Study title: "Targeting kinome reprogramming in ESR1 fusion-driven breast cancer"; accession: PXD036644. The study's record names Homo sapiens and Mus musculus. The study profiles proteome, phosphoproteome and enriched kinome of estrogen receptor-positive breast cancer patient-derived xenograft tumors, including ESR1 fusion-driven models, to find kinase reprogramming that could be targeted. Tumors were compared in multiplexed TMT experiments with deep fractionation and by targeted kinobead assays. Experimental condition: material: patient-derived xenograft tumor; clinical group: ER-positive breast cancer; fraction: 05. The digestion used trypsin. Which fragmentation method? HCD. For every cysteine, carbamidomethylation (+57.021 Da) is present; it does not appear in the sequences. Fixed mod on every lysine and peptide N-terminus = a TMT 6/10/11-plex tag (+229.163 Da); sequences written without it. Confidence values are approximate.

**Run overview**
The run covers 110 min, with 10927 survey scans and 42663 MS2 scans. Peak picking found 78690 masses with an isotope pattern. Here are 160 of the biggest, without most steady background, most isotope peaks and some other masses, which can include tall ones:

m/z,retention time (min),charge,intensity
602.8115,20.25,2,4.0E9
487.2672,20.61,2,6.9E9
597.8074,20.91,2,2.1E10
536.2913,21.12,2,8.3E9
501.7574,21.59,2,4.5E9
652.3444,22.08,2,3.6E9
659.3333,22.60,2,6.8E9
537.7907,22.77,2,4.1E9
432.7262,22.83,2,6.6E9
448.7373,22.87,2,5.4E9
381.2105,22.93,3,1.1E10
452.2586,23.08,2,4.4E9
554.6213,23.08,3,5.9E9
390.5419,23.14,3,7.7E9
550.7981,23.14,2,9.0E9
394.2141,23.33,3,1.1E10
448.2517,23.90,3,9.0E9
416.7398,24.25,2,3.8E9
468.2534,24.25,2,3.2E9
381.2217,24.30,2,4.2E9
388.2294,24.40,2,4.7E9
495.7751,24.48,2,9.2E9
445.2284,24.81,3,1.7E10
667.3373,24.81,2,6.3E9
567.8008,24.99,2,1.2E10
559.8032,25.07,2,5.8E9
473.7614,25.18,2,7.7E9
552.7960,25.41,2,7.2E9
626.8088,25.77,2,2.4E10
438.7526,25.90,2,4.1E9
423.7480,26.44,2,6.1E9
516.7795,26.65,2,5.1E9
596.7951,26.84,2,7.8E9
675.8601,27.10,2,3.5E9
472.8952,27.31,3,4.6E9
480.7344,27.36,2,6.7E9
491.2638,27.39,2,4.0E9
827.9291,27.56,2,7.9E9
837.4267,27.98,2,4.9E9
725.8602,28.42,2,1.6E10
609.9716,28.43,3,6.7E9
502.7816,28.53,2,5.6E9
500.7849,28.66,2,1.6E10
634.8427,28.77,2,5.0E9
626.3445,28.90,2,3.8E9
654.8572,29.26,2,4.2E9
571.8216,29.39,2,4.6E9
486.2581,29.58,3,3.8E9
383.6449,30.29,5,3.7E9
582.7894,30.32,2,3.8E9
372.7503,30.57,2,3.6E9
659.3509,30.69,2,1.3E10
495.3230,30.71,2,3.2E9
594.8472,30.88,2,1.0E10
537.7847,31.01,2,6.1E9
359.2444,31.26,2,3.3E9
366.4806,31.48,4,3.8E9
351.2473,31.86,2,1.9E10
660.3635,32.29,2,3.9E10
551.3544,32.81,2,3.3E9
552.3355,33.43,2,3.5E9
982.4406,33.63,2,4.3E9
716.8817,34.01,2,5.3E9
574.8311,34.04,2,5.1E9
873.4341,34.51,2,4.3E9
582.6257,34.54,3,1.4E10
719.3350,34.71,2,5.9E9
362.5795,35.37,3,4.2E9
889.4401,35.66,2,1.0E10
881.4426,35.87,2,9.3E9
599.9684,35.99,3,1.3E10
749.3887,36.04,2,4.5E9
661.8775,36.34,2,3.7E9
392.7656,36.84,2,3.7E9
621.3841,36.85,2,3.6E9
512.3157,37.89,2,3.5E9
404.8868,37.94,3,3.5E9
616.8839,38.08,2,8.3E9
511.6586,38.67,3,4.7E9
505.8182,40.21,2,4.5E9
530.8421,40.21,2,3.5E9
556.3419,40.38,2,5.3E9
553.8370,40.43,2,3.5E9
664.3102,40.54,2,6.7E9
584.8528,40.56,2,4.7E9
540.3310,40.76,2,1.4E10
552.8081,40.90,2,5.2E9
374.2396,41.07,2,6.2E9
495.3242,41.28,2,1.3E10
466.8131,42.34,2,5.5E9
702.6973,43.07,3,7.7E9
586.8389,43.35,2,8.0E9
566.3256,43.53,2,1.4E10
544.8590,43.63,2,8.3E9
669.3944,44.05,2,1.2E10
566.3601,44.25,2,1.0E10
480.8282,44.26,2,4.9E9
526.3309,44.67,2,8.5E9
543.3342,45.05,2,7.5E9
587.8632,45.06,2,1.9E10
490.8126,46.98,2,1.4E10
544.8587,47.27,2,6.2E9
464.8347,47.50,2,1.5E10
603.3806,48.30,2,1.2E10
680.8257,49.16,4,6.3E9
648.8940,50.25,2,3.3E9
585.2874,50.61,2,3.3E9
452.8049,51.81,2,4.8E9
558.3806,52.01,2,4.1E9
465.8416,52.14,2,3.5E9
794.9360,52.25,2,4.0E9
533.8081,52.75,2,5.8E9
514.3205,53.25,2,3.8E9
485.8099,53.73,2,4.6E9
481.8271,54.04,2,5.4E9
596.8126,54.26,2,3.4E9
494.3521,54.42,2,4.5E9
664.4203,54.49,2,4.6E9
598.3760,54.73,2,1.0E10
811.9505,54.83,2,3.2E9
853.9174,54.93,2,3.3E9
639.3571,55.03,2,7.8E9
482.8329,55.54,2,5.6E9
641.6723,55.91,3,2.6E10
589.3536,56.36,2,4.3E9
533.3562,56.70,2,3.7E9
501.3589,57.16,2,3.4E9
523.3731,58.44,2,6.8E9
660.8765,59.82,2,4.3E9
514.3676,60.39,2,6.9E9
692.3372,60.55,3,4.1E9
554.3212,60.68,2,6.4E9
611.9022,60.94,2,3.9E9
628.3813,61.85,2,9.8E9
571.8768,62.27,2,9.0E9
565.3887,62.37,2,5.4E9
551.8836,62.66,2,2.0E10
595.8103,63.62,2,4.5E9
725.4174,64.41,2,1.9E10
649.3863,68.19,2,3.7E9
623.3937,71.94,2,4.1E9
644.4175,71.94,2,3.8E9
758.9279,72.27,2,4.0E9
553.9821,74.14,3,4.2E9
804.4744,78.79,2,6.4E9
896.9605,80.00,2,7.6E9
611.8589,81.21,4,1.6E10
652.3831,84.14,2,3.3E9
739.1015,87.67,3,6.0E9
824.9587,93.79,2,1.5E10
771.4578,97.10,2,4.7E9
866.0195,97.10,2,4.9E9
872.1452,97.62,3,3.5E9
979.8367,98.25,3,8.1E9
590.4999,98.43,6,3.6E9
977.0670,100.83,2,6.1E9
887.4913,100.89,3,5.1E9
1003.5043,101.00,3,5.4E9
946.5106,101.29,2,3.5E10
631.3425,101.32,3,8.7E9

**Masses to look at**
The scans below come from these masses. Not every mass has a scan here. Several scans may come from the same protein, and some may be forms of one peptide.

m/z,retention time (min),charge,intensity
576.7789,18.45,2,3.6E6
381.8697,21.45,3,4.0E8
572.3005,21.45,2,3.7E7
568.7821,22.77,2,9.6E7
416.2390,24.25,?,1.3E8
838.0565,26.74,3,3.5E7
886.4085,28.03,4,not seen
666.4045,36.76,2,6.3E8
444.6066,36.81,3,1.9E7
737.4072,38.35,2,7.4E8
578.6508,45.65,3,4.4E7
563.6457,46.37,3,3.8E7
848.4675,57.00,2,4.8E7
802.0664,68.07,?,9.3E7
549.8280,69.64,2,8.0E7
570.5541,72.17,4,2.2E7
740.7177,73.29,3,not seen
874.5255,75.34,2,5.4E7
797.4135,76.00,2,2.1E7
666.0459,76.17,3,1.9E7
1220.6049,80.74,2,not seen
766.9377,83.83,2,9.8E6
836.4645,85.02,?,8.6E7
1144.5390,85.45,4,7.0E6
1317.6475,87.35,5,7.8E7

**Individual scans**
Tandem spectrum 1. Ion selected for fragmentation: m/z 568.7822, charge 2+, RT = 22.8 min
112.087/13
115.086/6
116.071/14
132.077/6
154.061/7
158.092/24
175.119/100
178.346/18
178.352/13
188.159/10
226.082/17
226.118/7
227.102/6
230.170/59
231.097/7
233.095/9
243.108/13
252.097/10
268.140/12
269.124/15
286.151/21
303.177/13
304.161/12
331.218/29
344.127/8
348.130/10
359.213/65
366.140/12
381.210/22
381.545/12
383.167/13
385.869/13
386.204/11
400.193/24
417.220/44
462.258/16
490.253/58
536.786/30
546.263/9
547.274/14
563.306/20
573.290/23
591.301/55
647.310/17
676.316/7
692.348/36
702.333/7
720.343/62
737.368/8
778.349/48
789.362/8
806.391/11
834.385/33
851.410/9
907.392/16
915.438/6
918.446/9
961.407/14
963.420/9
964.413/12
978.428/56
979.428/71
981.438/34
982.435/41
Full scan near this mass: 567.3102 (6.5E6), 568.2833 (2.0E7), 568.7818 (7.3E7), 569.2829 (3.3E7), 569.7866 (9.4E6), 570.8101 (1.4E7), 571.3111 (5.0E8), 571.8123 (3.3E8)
Fragment matches:
175.12  y(1)+ +R
303.18  y(2)+ +Q
417.22  y(3)+ +N
546.26  y(4)+ +E
647.31  y(5)+ +T
778.35  y(6)+ +M
359.21  b(1)+ +E
490.25  b(2)+ +M
591.30  b(3)+ +T
720.34  b(4)+ +E
834.39  b(5)+ +N
158.09  y(1)-NH3+
286.15  y(2)-NH3+
400.19  y(3)-NH3+
573.29  b(3)-H2O+
702.33  b(4)-H2O+
331.22  a(1)+
462.26  a(2)+
563.31  a(3)+
692.35  a(4)+
806.39  a(5)+
231.10  int. TE
233.10  int. MT
243.11  int. NQ
112.09  R-NH3 immonium
230.17  cleaved tag
Best candidate: EMTENQR [0.99]
Protein: Macrophage scavenger receptor types I and II (Msr1, P30204, Mus musculus)

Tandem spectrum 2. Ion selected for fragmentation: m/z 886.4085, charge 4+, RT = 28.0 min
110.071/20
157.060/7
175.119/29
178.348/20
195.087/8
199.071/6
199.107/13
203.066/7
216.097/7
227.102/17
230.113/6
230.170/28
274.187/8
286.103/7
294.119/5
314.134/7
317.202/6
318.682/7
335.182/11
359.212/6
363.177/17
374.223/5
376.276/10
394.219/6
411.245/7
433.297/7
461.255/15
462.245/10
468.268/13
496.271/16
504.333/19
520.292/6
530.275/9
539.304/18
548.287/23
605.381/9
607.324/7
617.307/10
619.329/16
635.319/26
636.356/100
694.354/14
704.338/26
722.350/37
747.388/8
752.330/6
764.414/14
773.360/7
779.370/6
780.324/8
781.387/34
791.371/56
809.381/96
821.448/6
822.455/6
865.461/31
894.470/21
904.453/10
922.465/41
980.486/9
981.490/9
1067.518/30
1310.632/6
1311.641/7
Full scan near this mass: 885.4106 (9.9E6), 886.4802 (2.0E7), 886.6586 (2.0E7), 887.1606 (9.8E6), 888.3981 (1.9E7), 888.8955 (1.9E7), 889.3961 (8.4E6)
Fragment matches:
175.12  y(1)+ +R
274.19  y(2)+ +V
411.25  y(3)+ +H
468.27  y(4)+ +G
539.30  y(5)+ +A
636.36  y(6)+ +P
318.68  y(6)++
764.41  y(7)+ +Q
865.46  y(8)+ +T
980.49  y(9)+ +D
1067.52  y(10)+ +S
1310.63  y(13)+ +SGV
317.20  b(1)+ +S
374.22  b(2)+ +G
461.26  b(3)+ +S
548.29  b(4)+ +S
635.32  b(5)+ +S
722.35  b(6)+ +S
809.38  b(7)+ +S
922.47  b(8)+ +I
394.22  y(3)-NH3+
619.33  y(6)-NH3+
747.39  y(7)-NH3+
530.28  b(4)-H2O+
617.31  b(5)-H2O+
704.34  b(6)-H2O+
791.37  b(7)-H2O+
904.45  b(8)-H2O+
520.29  a(4)+
607.32  a(5)+
694.35  a(6)+
781.39  a(7)+
894.47  a(8)+
195.09  int. GH
199.11  int. PE-CO
203.07  int. SD
216.10  int. SQ
227.10  int. PE
230.11  int. TQ
314.13  int. PES
363.18  int. PAGH
462.25  int. PAGHV
110.07  H immonium
230.17  cleaved tag
981.49  y(9)+ iso1
1311.64  y(13)+ iso1
Best candidate: SGSSSSSIPESQSNHSNQSDSGVSDTQPAGHVR [0.99]
Protein: Ras-associated and pleckstrin homology domains-containing protein 1 (RAPH1, Q70E73)

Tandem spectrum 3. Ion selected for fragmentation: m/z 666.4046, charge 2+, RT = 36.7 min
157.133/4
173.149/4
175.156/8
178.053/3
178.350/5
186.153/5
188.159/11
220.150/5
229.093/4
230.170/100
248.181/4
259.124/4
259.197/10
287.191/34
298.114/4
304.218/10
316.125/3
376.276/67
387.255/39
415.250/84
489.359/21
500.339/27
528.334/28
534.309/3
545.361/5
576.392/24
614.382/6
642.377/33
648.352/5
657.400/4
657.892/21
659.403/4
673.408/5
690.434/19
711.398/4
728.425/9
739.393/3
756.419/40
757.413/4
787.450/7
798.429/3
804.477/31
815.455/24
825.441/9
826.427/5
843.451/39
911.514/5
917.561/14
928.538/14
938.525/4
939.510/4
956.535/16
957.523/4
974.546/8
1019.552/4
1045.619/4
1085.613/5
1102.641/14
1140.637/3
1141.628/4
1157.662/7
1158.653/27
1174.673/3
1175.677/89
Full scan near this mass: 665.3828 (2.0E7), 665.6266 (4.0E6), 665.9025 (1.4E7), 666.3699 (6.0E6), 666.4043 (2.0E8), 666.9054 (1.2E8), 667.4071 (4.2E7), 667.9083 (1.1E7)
Fragment matches:
376.28  y(1)+ +K
489.36  y(2)+ +I
576.39  y(3)+ +S
690.43  y(4)+ +N
804.48  y(5)+ +N
917.56  y(6)+ +I
1045.62  y(7)+ +Q
287.19  b(1)+ +G
415.25  b(2)+ +Q
528.33  b(3)+ +I
642.38  b(4)+ +N
756.42  b(5)+ +N
843.45  b(6)+ +S
956.54  b(7)+ +I
673.41  y(4)-NH3+
787.45  y(5)-NH3+
739.39  b(5)-NH3+
825.44  b(6)-H2O+
826.43  b(6)-NH3+
938.53  b(7)-H2O+
939.51  b(7)-NH3+
259.20  a(1)+
387.26  a(2)+
500.34  a(3)+
614.38  a(4)+
728.43  a(5)+
815.46  a(6)+
928.54  a(7)+
657.40  p-H2O++
657.89  p-NH3++
229.09  int. NN
298.11  int. NNS-H2O
316.13  int. NNS
230.17  cleaved tag
Best candidate: GQINNSIK [0.99]
Protein: Serpin B5 (SERPINB5, P36952)

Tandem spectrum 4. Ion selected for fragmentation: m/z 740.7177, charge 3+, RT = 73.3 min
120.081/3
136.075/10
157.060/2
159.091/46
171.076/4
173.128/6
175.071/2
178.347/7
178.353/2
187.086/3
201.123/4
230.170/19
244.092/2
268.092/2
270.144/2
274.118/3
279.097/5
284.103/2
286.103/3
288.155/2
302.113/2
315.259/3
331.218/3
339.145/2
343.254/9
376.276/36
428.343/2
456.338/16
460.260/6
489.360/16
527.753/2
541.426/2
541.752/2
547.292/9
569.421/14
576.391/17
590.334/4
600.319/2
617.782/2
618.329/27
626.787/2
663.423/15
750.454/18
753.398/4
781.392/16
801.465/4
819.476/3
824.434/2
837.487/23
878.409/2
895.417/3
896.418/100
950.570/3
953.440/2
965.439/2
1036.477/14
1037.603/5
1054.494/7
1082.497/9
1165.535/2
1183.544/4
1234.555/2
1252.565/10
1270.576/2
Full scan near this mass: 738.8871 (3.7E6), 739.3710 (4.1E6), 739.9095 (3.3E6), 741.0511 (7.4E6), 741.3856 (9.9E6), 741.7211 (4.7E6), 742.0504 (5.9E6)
Fragment matches:
376.28  y(1)+ +K
489.36  y(2)+ +I
576.39  y(3)+ +S
663.42  y(4)+ +S
750.45  y(5)+ +S
837.49  y(6)+ +S
950.57  y(7)+ +L
1037.60  y(8)+ +S
331.22  b(1)+ +T
460.26  b(2)+ +E
547.29  b(3)+ +S
618.33  b(4)+ +A
781.39  b(5)+ +Y
896.42  b(6)+ +D
1082.50  b(7)+ +W
1183.54  b(8)+ +T
1270.58  b(9)+ +S
819.48  y(6)-H2O+
600.32  b(4)-H2O+
878.41  b(6)-H2O+
1165.54  b(8)-H2O+
1252.57  b(9)-H2O+
590.33  a(4)+
753.40  a(5)+
157.06  int. SS-H2O
173.13  int. SL-CO
175.07  int. SS
201.12  int. SL
270.14  int. SLS-H2O
274.12  int. DW-CO
279.10  int. YD
288.16  int. SLS
302.11  int. DW
136.08  Y immonium
159.09  W immonium
230.17  cleaved tag
Best candidate: TESAYDWTSLSSSSIK [0.99]
Protein: Ras-associated and pleckstrin homology domains-containing protein 1 (RAPH1, Q70E73)

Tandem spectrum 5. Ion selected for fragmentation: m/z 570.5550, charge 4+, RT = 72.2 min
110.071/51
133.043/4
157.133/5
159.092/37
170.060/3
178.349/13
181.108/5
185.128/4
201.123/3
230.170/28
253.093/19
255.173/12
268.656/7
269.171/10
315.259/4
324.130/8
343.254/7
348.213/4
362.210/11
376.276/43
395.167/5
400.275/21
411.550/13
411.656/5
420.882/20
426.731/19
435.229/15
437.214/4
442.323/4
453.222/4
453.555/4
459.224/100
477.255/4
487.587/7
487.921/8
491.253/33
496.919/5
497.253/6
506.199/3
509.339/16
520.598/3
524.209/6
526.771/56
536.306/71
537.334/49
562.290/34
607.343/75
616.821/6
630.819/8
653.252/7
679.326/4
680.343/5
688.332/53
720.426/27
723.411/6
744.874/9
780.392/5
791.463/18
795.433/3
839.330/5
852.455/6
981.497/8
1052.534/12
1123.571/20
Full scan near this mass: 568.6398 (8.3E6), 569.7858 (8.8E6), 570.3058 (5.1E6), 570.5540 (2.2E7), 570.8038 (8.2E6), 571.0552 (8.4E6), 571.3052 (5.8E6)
Fragment matches:
376.28  y(1)+ +K
536.31  y(2)+ +C
268.66  y(2)++
607.34  y(3)+ +A
720.43  y(4)+ +L
791.46  y(5)+ +A
343.25  b(1)+ +L
400.28  b(2)+ +G
537.33  b(3)+ +H
269.17  b(3)++
723.41  b(4)+ +W
362.21  b(4)++
852.46  b(5)+ +E
426.73  b(5)++
981.50  b(6)+ +E
491.25  b(6)++
1052.53  b(7)+ +A
526.77  b(7)++
1123.57  b(8)+ +A
562.29  b(8)++
630.82  b(9)++ +H
420.88  b(9)+++
688.33  b(10)++ +D
459.22  b(10)+++
744.87  b(11)++ +L
496.92  b(11)+++
780.39  b(12)++ +A
520.60  b(12)+++
679.33  b(10)-H2O++
315.26  a(1)+
509.34  a(3)+
157.13  int. LA-CO
185.13  int. LA
253.09  int. HD
324.13  int. AHD
395.17  int. AAHD
437.21  int. AHDL
110.07  H immonium
133.04  C(cam) immonium
159.09  W immonium
230.17  cleaved tag
497.25  b(11)+++ iso1
Best candidate: LGHWEEAAHDLALACK [0.99]
Protein: Hsc70-interacting protein (ST13, P50502) (or a close relative)

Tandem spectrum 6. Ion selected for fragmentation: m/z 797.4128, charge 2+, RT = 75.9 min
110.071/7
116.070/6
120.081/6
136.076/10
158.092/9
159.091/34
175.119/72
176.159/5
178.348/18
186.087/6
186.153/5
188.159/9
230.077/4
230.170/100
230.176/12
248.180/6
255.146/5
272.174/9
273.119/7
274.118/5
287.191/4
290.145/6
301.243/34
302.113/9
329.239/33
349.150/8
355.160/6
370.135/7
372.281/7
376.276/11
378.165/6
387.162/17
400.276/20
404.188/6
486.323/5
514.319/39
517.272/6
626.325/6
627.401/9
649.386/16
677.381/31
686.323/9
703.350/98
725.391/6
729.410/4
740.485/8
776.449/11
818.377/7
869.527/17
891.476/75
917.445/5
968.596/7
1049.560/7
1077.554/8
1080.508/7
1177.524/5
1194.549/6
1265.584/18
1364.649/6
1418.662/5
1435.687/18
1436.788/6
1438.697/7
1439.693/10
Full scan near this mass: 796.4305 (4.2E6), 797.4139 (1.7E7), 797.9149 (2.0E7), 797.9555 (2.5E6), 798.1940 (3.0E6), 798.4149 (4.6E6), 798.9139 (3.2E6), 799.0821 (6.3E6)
Fragment matches:
175.12  y(1)+ +R
290.15  y(2)+ +D
404.19  y(3)+ +N
517.27  y(4)+ +I
703.35  y(5)+ +W
818.38  y(6)+ +D
917.45  y(7)+ +V
1080.51  y(8)+ +Y
1194.55  y(9)+ +N
1265.58  y(10)+ +A
329.24  b(1)+ +V
400.28  b(2)+ +A
514.32  b(3)+ +N
677.38  b(4)+ +Y
776.45  b(5)+ +V
891.48  b(6)+ +D
1077.55  b(7)+ +W
158.09  y(1)-NH3+
273.12  y(2)-NH3+
387.16  y(3)-NH3+
686.32  y(5)-NH3+
1177.52  y(9)-NH3+
301.24  a(1)+
372.28  a(2)+
486.32  a(3)+
649.39  a(4)+
1049.56  a(7)+
186.09  int. AN
230.08  int. ND
274.12  int. DW-CO
302.11  int. DW
349.15  int. ANY
378.17  int. YVD
136.08  Y immonium
159.09  W immonium
230.17  cleaved tag
Best candidate: VANYVDWINDR [0.99]
Protein: Hepatocyte growth factor activator serine protease (HGFAC, Q04756)

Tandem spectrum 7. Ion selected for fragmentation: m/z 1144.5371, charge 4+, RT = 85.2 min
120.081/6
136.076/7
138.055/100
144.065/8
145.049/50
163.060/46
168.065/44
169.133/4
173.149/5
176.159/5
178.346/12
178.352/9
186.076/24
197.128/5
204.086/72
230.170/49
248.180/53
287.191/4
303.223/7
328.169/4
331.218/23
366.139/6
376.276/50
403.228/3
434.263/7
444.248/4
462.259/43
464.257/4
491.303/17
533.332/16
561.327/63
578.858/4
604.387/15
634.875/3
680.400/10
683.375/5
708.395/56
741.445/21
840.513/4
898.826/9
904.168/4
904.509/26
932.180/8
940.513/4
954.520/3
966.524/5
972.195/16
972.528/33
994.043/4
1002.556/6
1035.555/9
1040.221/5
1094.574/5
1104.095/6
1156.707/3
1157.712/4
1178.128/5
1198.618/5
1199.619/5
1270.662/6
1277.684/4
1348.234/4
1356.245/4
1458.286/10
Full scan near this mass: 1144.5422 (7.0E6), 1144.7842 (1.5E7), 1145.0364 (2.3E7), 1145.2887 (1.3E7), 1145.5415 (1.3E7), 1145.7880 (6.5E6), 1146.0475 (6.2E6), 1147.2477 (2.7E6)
Fragment matches: none
Best candidate: no peptide assigned

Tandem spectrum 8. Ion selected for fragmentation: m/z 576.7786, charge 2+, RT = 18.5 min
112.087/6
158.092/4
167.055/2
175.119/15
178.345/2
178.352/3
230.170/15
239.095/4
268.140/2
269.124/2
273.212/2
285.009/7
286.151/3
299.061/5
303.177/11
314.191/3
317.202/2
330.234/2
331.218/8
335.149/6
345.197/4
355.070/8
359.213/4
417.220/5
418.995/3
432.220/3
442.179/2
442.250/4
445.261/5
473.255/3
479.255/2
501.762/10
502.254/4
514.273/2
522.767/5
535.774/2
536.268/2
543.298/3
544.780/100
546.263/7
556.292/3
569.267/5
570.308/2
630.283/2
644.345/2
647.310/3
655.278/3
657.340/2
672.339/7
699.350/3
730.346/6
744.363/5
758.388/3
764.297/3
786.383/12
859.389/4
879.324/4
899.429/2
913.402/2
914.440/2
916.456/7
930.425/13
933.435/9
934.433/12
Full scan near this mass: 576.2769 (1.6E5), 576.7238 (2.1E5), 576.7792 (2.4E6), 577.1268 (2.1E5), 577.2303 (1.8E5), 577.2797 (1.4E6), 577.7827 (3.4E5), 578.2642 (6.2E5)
Relative to scan 1, the neutral mass is about 15.99 Da heavier. Recurring here: that scan's b(1)+, y(1)+, y(2)+, y(3)+, y(4)+ and y(5)+.
Fragment matches:
175.12  y(1)+ +R
303.18  y(2)+ +Q
417.22  y(3)+ +N
546.26  y(4)+ +E
647.31  y(5)+ +T
359.21  b(1)+ +E
158.09  y(1)-NH3+
286.15  y(2)-NH3+
630.28  y(5)-NH3+
730.35  y(6)-CH4SO+
442.25  b(2)-CH4SO+
543.30  b(3)-CH4SO+
672.34  b(4)-CH4SO+
786.38  b(5)-CH4SO+
914.44  b(6)-CH4SO+
331.22  a(1)+
544.78  p-CH4SO++
112.09  R-NH3 immonium
230.17  cleaved tag
Best candidate: EM(+15.99)TENQR [0.99]
Protein: Macrophage scavenger receptor types I and II (Msr1, P30204, Mus musculus)

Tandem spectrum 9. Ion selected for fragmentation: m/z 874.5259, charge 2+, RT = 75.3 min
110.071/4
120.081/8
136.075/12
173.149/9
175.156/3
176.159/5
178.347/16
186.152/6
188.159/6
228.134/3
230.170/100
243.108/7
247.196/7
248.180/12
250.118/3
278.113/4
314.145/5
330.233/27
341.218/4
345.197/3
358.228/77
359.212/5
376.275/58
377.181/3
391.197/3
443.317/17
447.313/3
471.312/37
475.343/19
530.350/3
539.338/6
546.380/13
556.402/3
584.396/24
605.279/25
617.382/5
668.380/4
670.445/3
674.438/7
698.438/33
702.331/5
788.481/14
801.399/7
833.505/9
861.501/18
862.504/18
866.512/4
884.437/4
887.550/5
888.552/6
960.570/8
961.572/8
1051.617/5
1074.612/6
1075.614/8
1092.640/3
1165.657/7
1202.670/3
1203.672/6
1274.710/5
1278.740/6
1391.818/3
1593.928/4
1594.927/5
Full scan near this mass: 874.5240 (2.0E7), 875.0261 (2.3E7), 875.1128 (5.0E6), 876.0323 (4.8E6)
Fragment matches:
376.28  y(1)+ +K
475.34  y(2)+ +V
546.38  y(3)+ +A
674.44  y(4)+ +Q
788.48  y(5)+ +N
887.55  y(6)+ +V
358.23  b(1)+ +Q
471.31  b(2)+ +I
584.40  b(3)+ +L
698.44  b(4)+ +N
861.50  b(5)+ +Y
960.57  b(6)+ +V
1074.61  b(7)+ +N
1202.67  b(8)+ +Q
330.23  a(1)+
443.32  a(2)+
556.40  a(3)+
670.45  a(4)+
833.51  a(5)+
228.13  int. LN
243.11  int. NQ
250.12  int. NY-CO
278.11  int. NY
314.15  int. NQA
341.22  int. ILN
377.18  int. NYV
391.20  int. LNY
136.08  Y immonium
230.17  cleaved tag
862.50  b(5)+ iso1
888.55  y(6)+ iso1
961.57  b(6)+ iso1
Best candidate: QILNYVNQAVK [0.99]
Protein: Rho guanine nucleotide exchange factor 12 (ARHGEF12, Q9NZN5)

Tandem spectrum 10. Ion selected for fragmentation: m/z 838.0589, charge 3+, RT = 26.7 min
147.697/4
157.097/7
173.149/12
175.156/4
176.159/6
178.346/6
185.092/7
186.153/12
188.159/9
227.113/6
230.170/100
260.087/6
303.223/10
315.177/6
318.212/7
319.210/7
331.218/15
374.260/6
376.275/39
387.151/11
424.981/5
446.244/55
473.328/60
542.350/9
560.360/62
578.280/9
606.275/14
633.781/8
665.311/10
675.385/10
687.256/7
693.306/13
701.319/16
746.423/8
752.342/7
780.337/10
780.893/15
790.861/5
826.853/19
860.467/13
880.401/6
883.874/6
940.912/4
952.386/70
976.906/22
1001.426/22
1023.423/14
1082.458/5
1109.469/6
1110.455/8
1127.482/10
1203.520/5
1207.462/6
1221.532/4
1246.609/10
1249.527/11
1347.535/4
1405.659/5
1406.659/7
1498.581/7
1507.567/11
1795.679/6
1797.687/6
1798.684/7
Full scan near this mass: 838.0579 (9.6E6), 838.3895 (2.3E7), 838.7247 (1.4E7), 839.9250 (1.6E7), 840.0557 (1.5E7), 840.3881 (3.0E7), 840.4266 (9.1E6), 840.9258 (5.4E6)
Fragment matches:
376.28  y(1)+ +K
473.33  y(2)+ +P
560.36  y(3)+ +S
675.39  y(4)+ +D
746.42  y(5)+ +A
860.47  y(6)+ +N
1246.61  y(10)+
780.89  y(13)++ +ASR
331.22  b(1)+ +T
446.24  b(2)+ +D
606.28  b(3)+ +C
693.31  b(4)+ +S
780.34  b(5)+ +S
952.39  b(7)+ +GD
1023.42  b(8)+ +A
1110.46  b(9)+ +S
633.78  b(10)++ +R
826.85  b(14)++
883.87  b(15)++ +N
976.91  b(17)++ +AD
542.35  y(3)-H2O+
1249.53  b(10)-NH3+
303.22  a(1)+
578.28  a(3)+
665.31  a(4)+
752.34  a(5)+
1082.46  a(9)+
157.10  int. PS-CO
185.09  int. PS
260.09  int. SGD
315.18  int. ASR
387.15  int. PSSD
230.17  cleaved tag
Best candidate: TDCSSGDASRPSSDNADSPK [0.99]
Protein: Rho guanine nucleotide exchange factor 12 (ARHGEF12, Q9NZN5)

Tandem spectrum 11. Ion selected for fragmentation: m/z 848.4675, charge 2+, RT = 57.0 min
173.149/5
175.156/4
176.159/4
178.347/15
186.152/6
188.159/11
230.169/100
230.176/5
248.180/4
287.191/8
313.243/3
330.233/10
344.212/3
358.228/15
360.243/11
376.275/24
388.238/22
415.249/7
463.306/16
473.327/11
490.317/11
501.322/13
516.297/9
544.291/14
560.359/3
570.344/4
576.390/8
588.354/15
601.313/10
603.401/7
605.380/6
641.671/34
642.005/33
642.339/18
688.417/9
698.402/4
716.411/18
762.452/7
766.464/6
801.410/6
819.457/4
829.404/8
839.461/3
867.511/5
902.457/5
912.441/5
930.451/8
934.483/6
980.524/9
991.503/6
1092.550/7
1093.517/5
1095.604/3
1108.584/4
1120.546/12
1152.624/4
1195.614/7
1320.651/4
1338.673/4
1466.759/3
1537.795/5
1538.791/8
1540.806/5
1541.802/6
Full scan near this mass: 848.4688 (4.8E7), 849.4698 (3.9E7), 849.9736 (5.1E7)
Fragment matches:
376.28  y(1)+ +K
463.31  y(2)+ +S
576.39  y(3)+ +L
762.45  y(5)+ +GE
980.52  y(7)+ +MS
1108.58  y(8)+ +Q
1195.61  y(9)+ +S
287.19  b(1)+ +G
388.24  b(2)+ +T
501.32  b(3)+ +L
588.35  b(4)+ +S
716.41  b(5)+ +Q
934.48  b(7)+ +MS
991.50  b(8)+ +G
1120.55  b(9)+ +E
1320.65  b(11)+ +LS
570.34  b(4)-H2O+
698.40  b(5)-H2O+
360.24  a(2)+
473.33  a(3)+
560.36  a(4)+
688.42  a(5)+
1092.55  a(9)+
839.46  p-H2O++
230.17  cleaved tag
Best candidate: GTLSQMSGELSK [0.99]
Protein: Histone-lysine N-methyltransferase SETDB1 (SETDB1, Q15047)

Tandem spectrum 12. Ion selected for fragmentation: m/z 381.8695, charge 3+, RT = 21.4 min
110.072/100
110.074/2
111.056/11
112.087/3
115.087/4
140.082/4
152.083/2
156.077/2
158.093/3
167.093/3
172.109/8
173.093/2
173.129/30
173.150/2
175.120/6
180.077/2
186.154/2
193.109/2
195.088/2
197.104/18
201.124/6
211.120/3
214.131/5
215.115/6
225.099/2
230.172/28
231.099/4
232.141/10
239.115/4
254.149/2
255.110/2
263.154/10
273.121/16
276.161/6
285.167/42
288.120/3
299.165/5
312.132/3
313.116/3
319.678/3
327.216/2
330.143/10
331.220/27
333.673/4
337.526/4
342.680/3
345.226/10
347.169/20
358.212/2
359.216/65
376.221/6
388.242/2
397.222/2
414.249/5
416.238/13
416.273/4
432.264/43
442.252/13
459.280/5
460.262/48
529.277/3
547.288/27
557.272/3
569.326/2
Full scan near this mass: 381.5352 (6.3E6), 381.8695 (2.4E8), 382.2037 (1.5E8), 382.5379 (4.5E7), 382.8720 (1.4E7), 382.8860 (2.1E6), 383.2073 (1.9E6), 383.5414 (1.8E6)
Fragment matches:
347.17  y(3)+ +GRD
547.29  y(5)+ +SI
359.22  b(1)+ +E
460.26  b(2)+ +T
299.17  b(3)++ +H
342.68  b(4)++ +S
273.12  y(2)-NH3+
330.14  y(3)-NH3+
529.28  y(5)-H2O+
442.25  b(2)-H2O+
333.67  b(4)-H2O++
331.22  a(1)+
432.26  a(2)+
569.33  a(3)+
173.13  int. SI-CO
197.10  int. HS-CO
201.12  int. SI
211.12  int. TH-CO
214.13  int. GR
225.10  int. HS
239.12  int. TH
327.22  int. IGR
414.25  int. SIGR
110.07  H immonium
112.09  R-NH3 immonium
230.17  cleaved tag
Best candidate: ETHSIGRD [0.95]
Protein: Ester hydrolase C11orf54 (C11orf54, Q9H0W9)

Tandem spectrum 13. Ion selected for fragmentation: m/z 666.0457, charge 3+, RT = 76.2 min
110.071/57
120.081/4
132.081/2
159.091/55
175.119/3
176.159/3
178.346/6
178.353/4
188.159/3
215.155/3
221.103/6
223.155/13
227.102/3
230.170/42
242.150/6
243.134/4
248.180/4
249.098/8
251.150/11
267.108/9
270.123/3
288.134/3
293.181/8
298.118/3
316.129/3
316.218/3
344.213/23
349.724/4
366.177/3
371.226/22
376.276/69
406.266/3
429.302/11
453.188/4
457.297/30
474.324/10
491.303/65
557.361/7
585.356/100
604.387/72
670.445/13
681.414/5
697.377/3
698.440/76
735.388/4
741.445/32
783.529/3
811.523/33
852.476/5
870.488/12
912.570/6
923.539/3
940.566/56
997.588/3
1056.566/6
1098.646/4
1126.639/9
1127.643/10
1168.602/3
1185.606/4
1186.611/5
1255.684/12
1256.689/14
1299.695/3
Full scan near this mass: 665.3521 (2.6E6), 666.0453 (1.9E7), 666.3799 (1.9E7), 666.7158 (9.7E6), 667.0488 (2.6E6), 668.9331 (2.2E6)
Fragment matches:
376.28  y(1)+ +K
491.30  y(2)+ +D
604.39  y(3)+ +L
741.45  y(4)+ +H
371.23  y(4)++
870.49  y(5)+ +E
1056.57  y(6)+ +W
1185.61  y(7)+ +E
344.21  b(1)+ +N
457.30  b(2)+ +I
585.36  b(3)+ +Q
698.44  b(4)+ +I
811.52  b(5)+ +I
940.57  b(6)+ +E
1126.64  b(7)+ +W
1255.68  b(8)+ +E
852.48  y(5)-H2O+
681.41  b(4)-NH3+
923.54  b(6)-NH3+
316.22  a(1)+
429.30  a(2)+
557.36  a(3)+
670.45  a(4)+
783.53  a(5)+
912.57  a(6)+
1098.65  a(7)+
223.16  int. HL-CO
242.15  int. IQ
243.13  int. IE
249.10  int. EH-H2O
251.15  int. HL
267.11  int. EH
288.13  int. EW-CO
298.12  int. EW-H2O
316.13  int. EW
366.18  int. HLD
453.19  int. WEH
110.07  H immonium
159.09  W immonium
230.17  cleaved tag
1127.64  b(7)+ iso1
1186.61  y(7)+ iso1
1256.69  b(8)+ iso1
Best candidate: NIQIIEWEHLDK [0.99]
Protein: Solute carrier family 25 member 44 (SLC25A44, Q96H78)

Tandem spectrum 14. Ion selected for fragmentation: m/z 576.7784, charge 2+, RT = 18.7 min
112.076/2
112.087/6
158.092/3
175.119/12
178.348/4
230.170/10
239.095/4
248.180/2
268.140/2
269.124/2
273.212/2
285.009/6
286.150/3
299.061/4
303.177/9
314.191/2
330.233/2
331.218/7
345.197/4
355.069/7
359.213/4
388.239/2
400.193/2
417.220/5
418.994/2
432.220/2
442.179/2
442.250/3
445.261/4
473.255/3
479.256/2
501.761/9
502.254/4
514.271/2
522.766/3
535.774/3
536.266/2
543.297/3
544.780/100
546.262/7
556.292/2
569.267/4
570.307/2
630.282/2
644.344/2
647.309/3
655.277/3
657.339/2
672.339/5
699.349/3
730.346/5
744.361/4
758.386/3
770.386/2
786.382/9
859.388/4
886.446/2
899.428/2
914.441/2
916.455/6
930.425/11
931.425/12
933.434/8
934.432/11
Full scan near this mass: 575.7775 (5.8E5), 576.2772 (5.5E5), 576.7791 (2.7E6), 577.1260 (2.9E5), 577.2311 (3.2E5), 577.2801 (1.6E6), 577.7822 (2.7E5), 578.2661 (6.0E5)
Same precursor as scan 8 and at about the same time. The peaks in common include that scan's b(1)+, y(1)+, y(2)+, y(3)+, y(4)+ and y(5)+.
Fragment matches:
175.12  y(1)+ +R
303.18  y(2)+ +Q
417.22  y(3)+ +N
546.26  y(4)+ +E
647.31  y(5)+ +T
359.21  b(1)+ +E
158.09  y(1)-NH3+
286.15  y(2)-NH3+
400.19  y(3)-NH3+
630.28  y(5)-NH3+
730.35  y(6)-CH4SO+
442.25  b(2)-CH4SO+
543.30  b(3)-CH4SO+
672.34  b(4)-CH4SO+
786.38  b(5)-CH4SO+
914.44  b(6)-CH4SO+
331.22  a(1)+
544.78  p-CH4SO++
112.09  R-NH3 immonium
230.17  cleaved tag
Best candidate: EM(+15.99)TENQR [0.99]
Protein: Macrophage scavenger receptor types I and II (Msr1, P30204, Mus musculus)

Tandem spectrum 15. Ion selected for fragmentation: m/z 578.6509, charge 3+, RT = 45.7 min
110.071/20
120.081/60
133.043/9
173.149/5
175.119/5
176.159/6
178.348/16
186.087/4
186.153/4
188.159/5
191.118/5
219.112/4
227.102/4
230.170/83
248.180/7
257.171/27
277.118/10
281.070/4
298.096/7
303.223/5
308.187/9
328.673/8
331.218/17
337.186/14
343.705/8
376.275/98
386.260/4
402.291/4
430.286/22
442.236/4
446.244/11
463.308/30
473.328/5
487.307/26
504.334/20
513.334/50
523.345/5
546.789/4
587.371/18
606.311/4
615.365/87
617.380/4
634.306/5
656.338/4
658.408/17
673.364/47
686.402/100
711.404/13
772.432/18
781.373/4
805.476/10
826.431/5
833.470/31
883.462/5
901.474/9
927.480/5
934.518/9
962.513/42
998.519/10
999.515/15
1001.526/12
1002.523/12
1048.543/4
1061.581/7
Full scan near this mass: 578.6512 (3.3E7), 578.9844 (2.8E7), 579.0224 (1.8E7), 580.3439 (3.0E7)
Fragment matches:
376.28  y(1)+ +K
513.33  y(2)+ +H
257.17  y(2)++
673.36  y(3)+ +C
337.19  y(3)++
772.43  y(4)+ +V
901.47  y(5)+ +E
1048.54  y(6)+ +F
331.22  b(1)+ +T
430.29  b(2)+ +V
487.31  b(3)+ +G
615.37  b(4)+ +Q
686.40  b(5)+ +A
833.47  b(6)+ +F
962.51  b(7)+ +E
1061.58  b(8)+ +V
656.34  y(3)-NH3+
328.67  y(3)-NH3++
883.46  y(5)-H2O+
442.24  y(5)-H2O++
303.22  a(1)+
402.29  a(2)+
587.37  a(4)+
658.41  a(5)+
805.48  a(6)+
934.52  a(7)+
186.09  int. GQ
191.12  int. AF-CO
219.11  int. AF
277.12  int. FE
298.10  int. CH
110.07  H immonium
120.08  F immonium
133.04  C(cam) immonium
230.17  cleaved tag
Best candidate: TVGQAFEVCHK [0.99]
Protein: Carboxyl-terminal PDZ ligand of neuronal nitric oxide synthase protein (NOS1AP, O75052)

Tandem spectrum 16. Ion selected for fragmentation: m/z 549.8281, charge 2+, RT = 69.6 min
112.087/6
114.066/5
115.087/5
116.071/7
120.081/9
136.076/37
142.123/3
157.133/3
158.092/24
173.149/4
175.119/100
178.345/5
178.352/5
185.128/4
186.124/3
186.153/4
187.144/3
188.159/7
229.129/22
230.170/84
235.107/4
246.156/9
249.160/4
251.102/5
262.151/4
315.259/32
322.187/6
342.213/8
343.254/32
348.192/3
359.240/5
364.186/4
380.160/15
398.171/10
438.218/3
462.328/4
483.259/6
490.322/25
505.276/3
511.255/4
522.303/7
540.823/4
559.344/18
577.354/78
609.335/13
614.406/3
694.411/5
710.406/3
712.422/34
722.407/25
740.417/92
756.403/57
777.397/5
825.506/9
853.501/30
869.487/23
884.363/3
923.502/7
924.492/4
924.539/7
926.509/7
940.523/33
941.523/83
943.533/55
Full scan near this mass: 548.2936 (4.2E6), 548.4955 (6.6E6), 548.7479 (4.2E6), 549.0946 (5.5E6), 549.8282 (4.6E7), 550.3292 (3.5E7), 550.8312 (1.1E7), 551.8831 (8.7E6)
Fragment matches:
175.12  y(1)+ +R
246.16  y(2)+ +A
359.24  y(3)+ +I
522.30  y(4)+ +Y
609.34  y(5)+ +S
756.40  y(6)+ +F
343.25  b(1)+ +I
490.32  b(2)+ +F
577.35  b(3)+ +S
740.42  b(4)+ +Y
853.50  b(5)+ +I
924.54  b(6)+ +A
158.09  y(1)-NH3+
229.13  y(2)-NH3+
342.21  y(3)-NH3+
505.28  y(4)-NH3+
559.34  b(3)-H2O+
722.41  b(4)-H2O+
315.26  a(1)+
462.33  a(2)+
712.42  a(4)+
825.51  a(5)+
540.82  p-H2O++
157.13  int. IA-CO
185.13  int. IA
235.11  int. FS
251.10  int. SY
348.19  int. YIA
364.19  int. SYI
380.16  int. FSY-H2O
398.17  int. FSY
511.26  int. FSYI
112.09  R-NH3 immonium
120.08  F immonium
136.08  Y immonium
230.17  cleaved tag
Best candidate: IFSYIAR [0.65]; else LFSYLAR [0.35]
The I/L forms fit the peaks equally well.
Protein: Carboxyl-terminal PDZ ligand of neuronal nitric oxide synthase protein (NOS1AP, O75052) (or a close relative)

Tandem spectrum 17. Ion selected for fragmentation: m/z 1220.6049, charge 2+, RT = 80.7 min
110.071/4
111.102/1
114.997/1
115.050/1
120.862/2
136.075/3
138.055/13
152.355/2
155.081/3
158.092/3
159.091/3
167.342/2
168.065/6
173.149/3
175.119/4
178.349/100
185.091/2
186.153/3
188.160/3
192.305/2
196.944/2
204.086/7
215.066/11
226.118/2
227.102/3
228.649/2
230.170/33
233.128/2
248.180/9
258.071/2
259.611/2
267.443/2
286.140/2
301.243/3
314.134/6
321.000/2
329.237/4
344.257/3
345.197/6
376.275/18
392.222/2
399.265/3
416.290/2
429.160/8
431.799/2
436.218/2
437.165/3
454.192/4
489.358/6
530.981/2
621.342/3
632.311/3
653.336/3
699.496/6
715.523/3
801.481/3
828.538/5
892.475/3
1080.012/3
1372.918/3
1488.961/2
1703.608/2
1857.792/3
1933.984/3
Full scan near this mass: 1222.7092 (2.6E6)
Fragment matches: none
Best candidate: no peptide assigned

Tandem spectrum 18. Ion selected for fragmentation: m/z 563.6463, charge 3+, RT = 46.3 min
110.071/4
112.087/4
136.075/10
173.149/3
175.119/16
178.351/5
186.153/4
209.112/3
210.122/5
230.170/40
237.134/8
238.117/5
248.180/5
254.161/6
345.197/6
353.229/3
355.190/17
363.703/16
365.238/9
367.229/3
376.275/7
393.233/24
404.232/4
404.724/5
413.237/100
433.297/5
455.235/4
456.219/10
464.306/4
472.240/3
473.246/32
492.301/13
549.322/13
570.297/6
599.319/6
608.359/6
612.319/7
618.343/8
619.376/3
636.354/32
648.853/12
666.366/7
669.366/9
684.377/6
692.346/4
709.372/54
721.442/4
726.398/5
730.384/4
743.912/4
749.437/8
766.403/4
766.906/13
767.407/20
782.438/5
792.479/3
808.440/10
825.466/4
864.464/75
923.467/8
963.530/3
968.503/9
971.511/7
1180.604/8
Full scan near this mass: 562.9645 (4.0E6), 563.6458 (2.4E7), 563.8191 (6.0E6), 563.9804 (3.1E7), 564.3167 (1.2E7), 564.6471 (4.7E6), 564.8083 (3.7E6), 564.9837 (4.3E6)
Fragment matches:
175.12  y(1)+ +R
473.25  y(4)+ +PNS
726.40  y(6)+ +PR
363.70  y(6)++
825.47  y(7)+ +V
413.24  y(7)++
599.32  y(11)++
648.85  y(12)++ +V
393.23  b(1)+ +Y
492.30  b(2)+ +V
549.32  b(3)+ +G
636.35  b(4)+ +S
749.44  b(5)+ +L
864.46  b(6)+ +D
963.53  b(7)+ +V
455.24  y(4)-H2O+
456.22  y(4)-NH3+
612.32  y(5)-NH3+
709.37  y(6)-NH3+
355.19  y(6)-NH3++
808.44  y(7)-NH3+
404.23  y(7)-H2O++
404.72  y(7)-NH3++
923.47  y(8)-NH3+
1180.60  y(11)-NH3+
618.34  b(4)-H2O+
365.24  a(1)+
464.31  a(2)+
608.36  a(4)+
721.44  a(5)+
254.16  int. PR
353.23  int. VPR
112.09  R-NH3 immonium
136.08  Y immonium
230.17  cleaved tag
Best candidate: YVGSLDVPRPNSR [0.99]
Protein: Carboxyl-terminal PDZ ligand of neuronal nitric oxide synthase protein (NOS1AP, O75052)

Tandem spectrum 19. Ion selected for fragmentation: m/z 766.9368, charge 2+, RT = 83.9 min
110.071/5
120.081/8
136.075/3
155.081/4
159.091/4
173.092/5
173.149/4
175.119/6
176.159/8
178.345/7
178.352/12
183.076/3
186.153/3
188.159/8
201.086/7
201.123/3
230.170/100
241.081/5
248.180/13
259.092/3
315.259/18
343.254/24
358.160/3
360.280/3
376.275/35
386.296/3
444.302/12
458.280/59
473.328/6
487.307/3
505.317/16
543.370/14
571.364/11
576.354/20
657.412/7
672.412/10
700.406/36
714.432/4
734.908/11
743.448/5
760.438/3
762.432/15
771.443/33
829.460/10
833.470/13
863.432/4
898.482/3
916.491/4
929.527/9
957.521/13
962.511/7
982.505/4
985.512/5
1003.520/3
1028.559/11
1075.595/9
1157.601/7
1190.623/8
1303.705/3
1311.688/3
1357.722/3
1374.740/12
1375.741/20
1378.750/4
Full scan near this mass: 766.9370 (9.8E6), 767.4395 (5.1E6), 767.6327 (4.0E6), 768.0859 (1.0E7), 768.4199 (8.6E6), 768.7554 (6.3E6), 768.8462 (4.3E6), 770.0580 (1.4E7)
Fragment matches:
376.28  y(1)+ +K
505.32  y(2)+ +E
576.35  y(3)+ +A
762.43  y(4)+ +W
833.47  y(5)+ +A
962.51  y(6)+ +E
1075.60  y(7)+ +L
1190.62  y(8)+ +D
343.25  b(1)+ +L
458.28  b(2)+ +D
571.36  b(3)+ +L
700.41  b(4)+ +E
771.44  b(5)+ +A
957.52  b(6)+ +W
1028.56  b(7)+ +A
1157.60  b(8)+ +E
487.31  y(2)-H2O+
315.26  a(1)+
543.37  a(3)+
672.41  a(4)+
743.45  a(5)+
929.53  a(6)+
173.09  int. EA-CO
183.08  int. EA-H2O
201.09  int. EA
358.16  int. DLE
159.09  W immonium
230.17  cleaved tag
Best candidate: LDLEAWAEK [0.99]
Protein: Voltage-dependent calcium channel subunit alpha-2/delta-2 (CACNA2D2, Q9NY47)

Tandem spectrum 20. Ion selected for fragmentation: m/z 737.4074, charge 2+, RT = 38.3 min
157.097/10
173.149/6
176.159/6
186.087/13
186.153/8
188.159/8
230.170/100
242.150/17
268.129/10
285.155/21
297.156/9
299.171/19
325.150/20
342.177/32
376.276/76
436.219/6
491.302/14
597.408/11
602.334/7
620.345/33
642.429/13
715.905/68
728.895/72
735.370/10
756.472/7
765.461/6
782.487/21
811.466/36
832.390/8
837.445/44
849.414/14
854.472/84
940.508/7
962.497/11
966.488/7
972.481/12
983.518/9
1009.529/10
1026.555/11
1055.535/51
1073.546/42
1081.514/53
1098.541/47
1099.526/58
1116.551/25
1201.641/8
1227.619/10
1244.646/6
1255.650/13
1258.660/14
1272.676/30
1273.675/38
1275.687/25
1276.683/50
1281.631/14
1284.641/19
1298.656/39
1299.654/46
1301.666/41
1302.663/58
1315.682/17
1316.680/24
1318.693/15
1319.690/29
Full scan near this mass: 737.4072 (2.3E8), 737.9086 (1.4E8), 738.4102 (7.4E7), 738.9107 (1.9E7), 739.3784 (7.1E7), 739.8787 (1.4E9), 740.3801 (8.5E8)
Fragment matches: none
Best candidate: not identified

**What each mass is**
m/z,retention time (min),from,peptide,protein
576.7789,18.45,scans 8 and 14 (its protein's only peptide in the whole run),EM(+15.99)TENQR,Msr1 (rests on one peptide)
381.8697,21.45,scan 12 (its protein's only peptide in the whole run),ETHSIGRD,C11orf54 (rests on one peptide)
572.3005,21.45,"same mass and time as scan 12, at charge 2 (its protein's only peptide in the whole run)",ETHSIGRD,C11orf54 (rests on one peptide)
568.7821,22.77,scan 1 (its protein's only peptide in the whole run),EMTENQR,Msr1 (rests on one peptide)
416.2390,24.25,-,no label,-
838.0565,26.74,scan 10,TDCSSGDASRPSSDNADSPK,ARHGEF12
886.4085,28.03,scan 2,SGSSSSSIPESQSNHSNQSDSGVSDTQPAGHVR,RAPH1
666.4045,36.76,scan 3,GQINNSIK,SERPINB5
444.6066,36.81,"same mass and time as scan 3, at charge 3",GQINNSIK,SERPINB5
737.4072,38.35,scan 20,no label,-
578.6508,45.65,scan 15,TVGQAFEVCHK,NOS1AP
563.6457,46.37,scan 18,YVGSLDVPRPNSR,NOS1AP
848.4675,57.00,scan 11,GTLSQMSGELSK,SETDB1
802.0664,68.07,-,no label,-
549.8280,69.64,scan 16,IFSYIAR (I or L uncertain),NOS1AP (or a close relative)
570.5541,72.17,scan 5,LGHWEEAAHDLALACK,ST13 (or a close relative)
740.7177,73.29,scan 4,TESAYDWTSLSSSSIK,RAPH1
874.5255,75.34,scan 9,QILNYVNQAVK,ARHGEF12
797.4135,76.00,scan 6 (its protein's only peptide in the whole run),VANYVDWINDR,HGFAC (rests on one peptide)
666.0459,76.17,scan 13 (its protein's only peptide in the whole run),NIQIIEWEHLDK,SLC25A44 (rests on one peptide)
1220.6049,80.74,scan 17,no label,-
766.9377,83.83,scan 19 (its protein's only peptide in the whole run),LDLEAWAEK,CACNA2D2 (rests on one peptide)
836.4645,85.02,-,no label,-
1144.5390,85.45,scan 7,no label,-
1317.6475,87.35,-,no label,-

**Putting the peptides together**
- Scans 2 and 4: 2 peptides of Ras-associated and pleckstrin homology domains-containing protein 1 (RAPH1, Q70E73). These scans cover residues 520-568 of its 1250 residues.
- Scans 9 and 10: 2 peptides of Rho guanine nucleotide exchange factor 12 (ARHGEF12, Q9NZN5). These scans cover residues 292-311 and 969-979 of its 1544 residues.
- Scans 15, 16 and 18: 3 peptides of Carboxyl-terminal PDZ ligand of neuronal nitric oxide synthase protein (NOS1AP, O75052). These scans cover residues 36-48, 128-134 and 160-170 of its 506 residues. 1 of the peptides could also come from a close relative.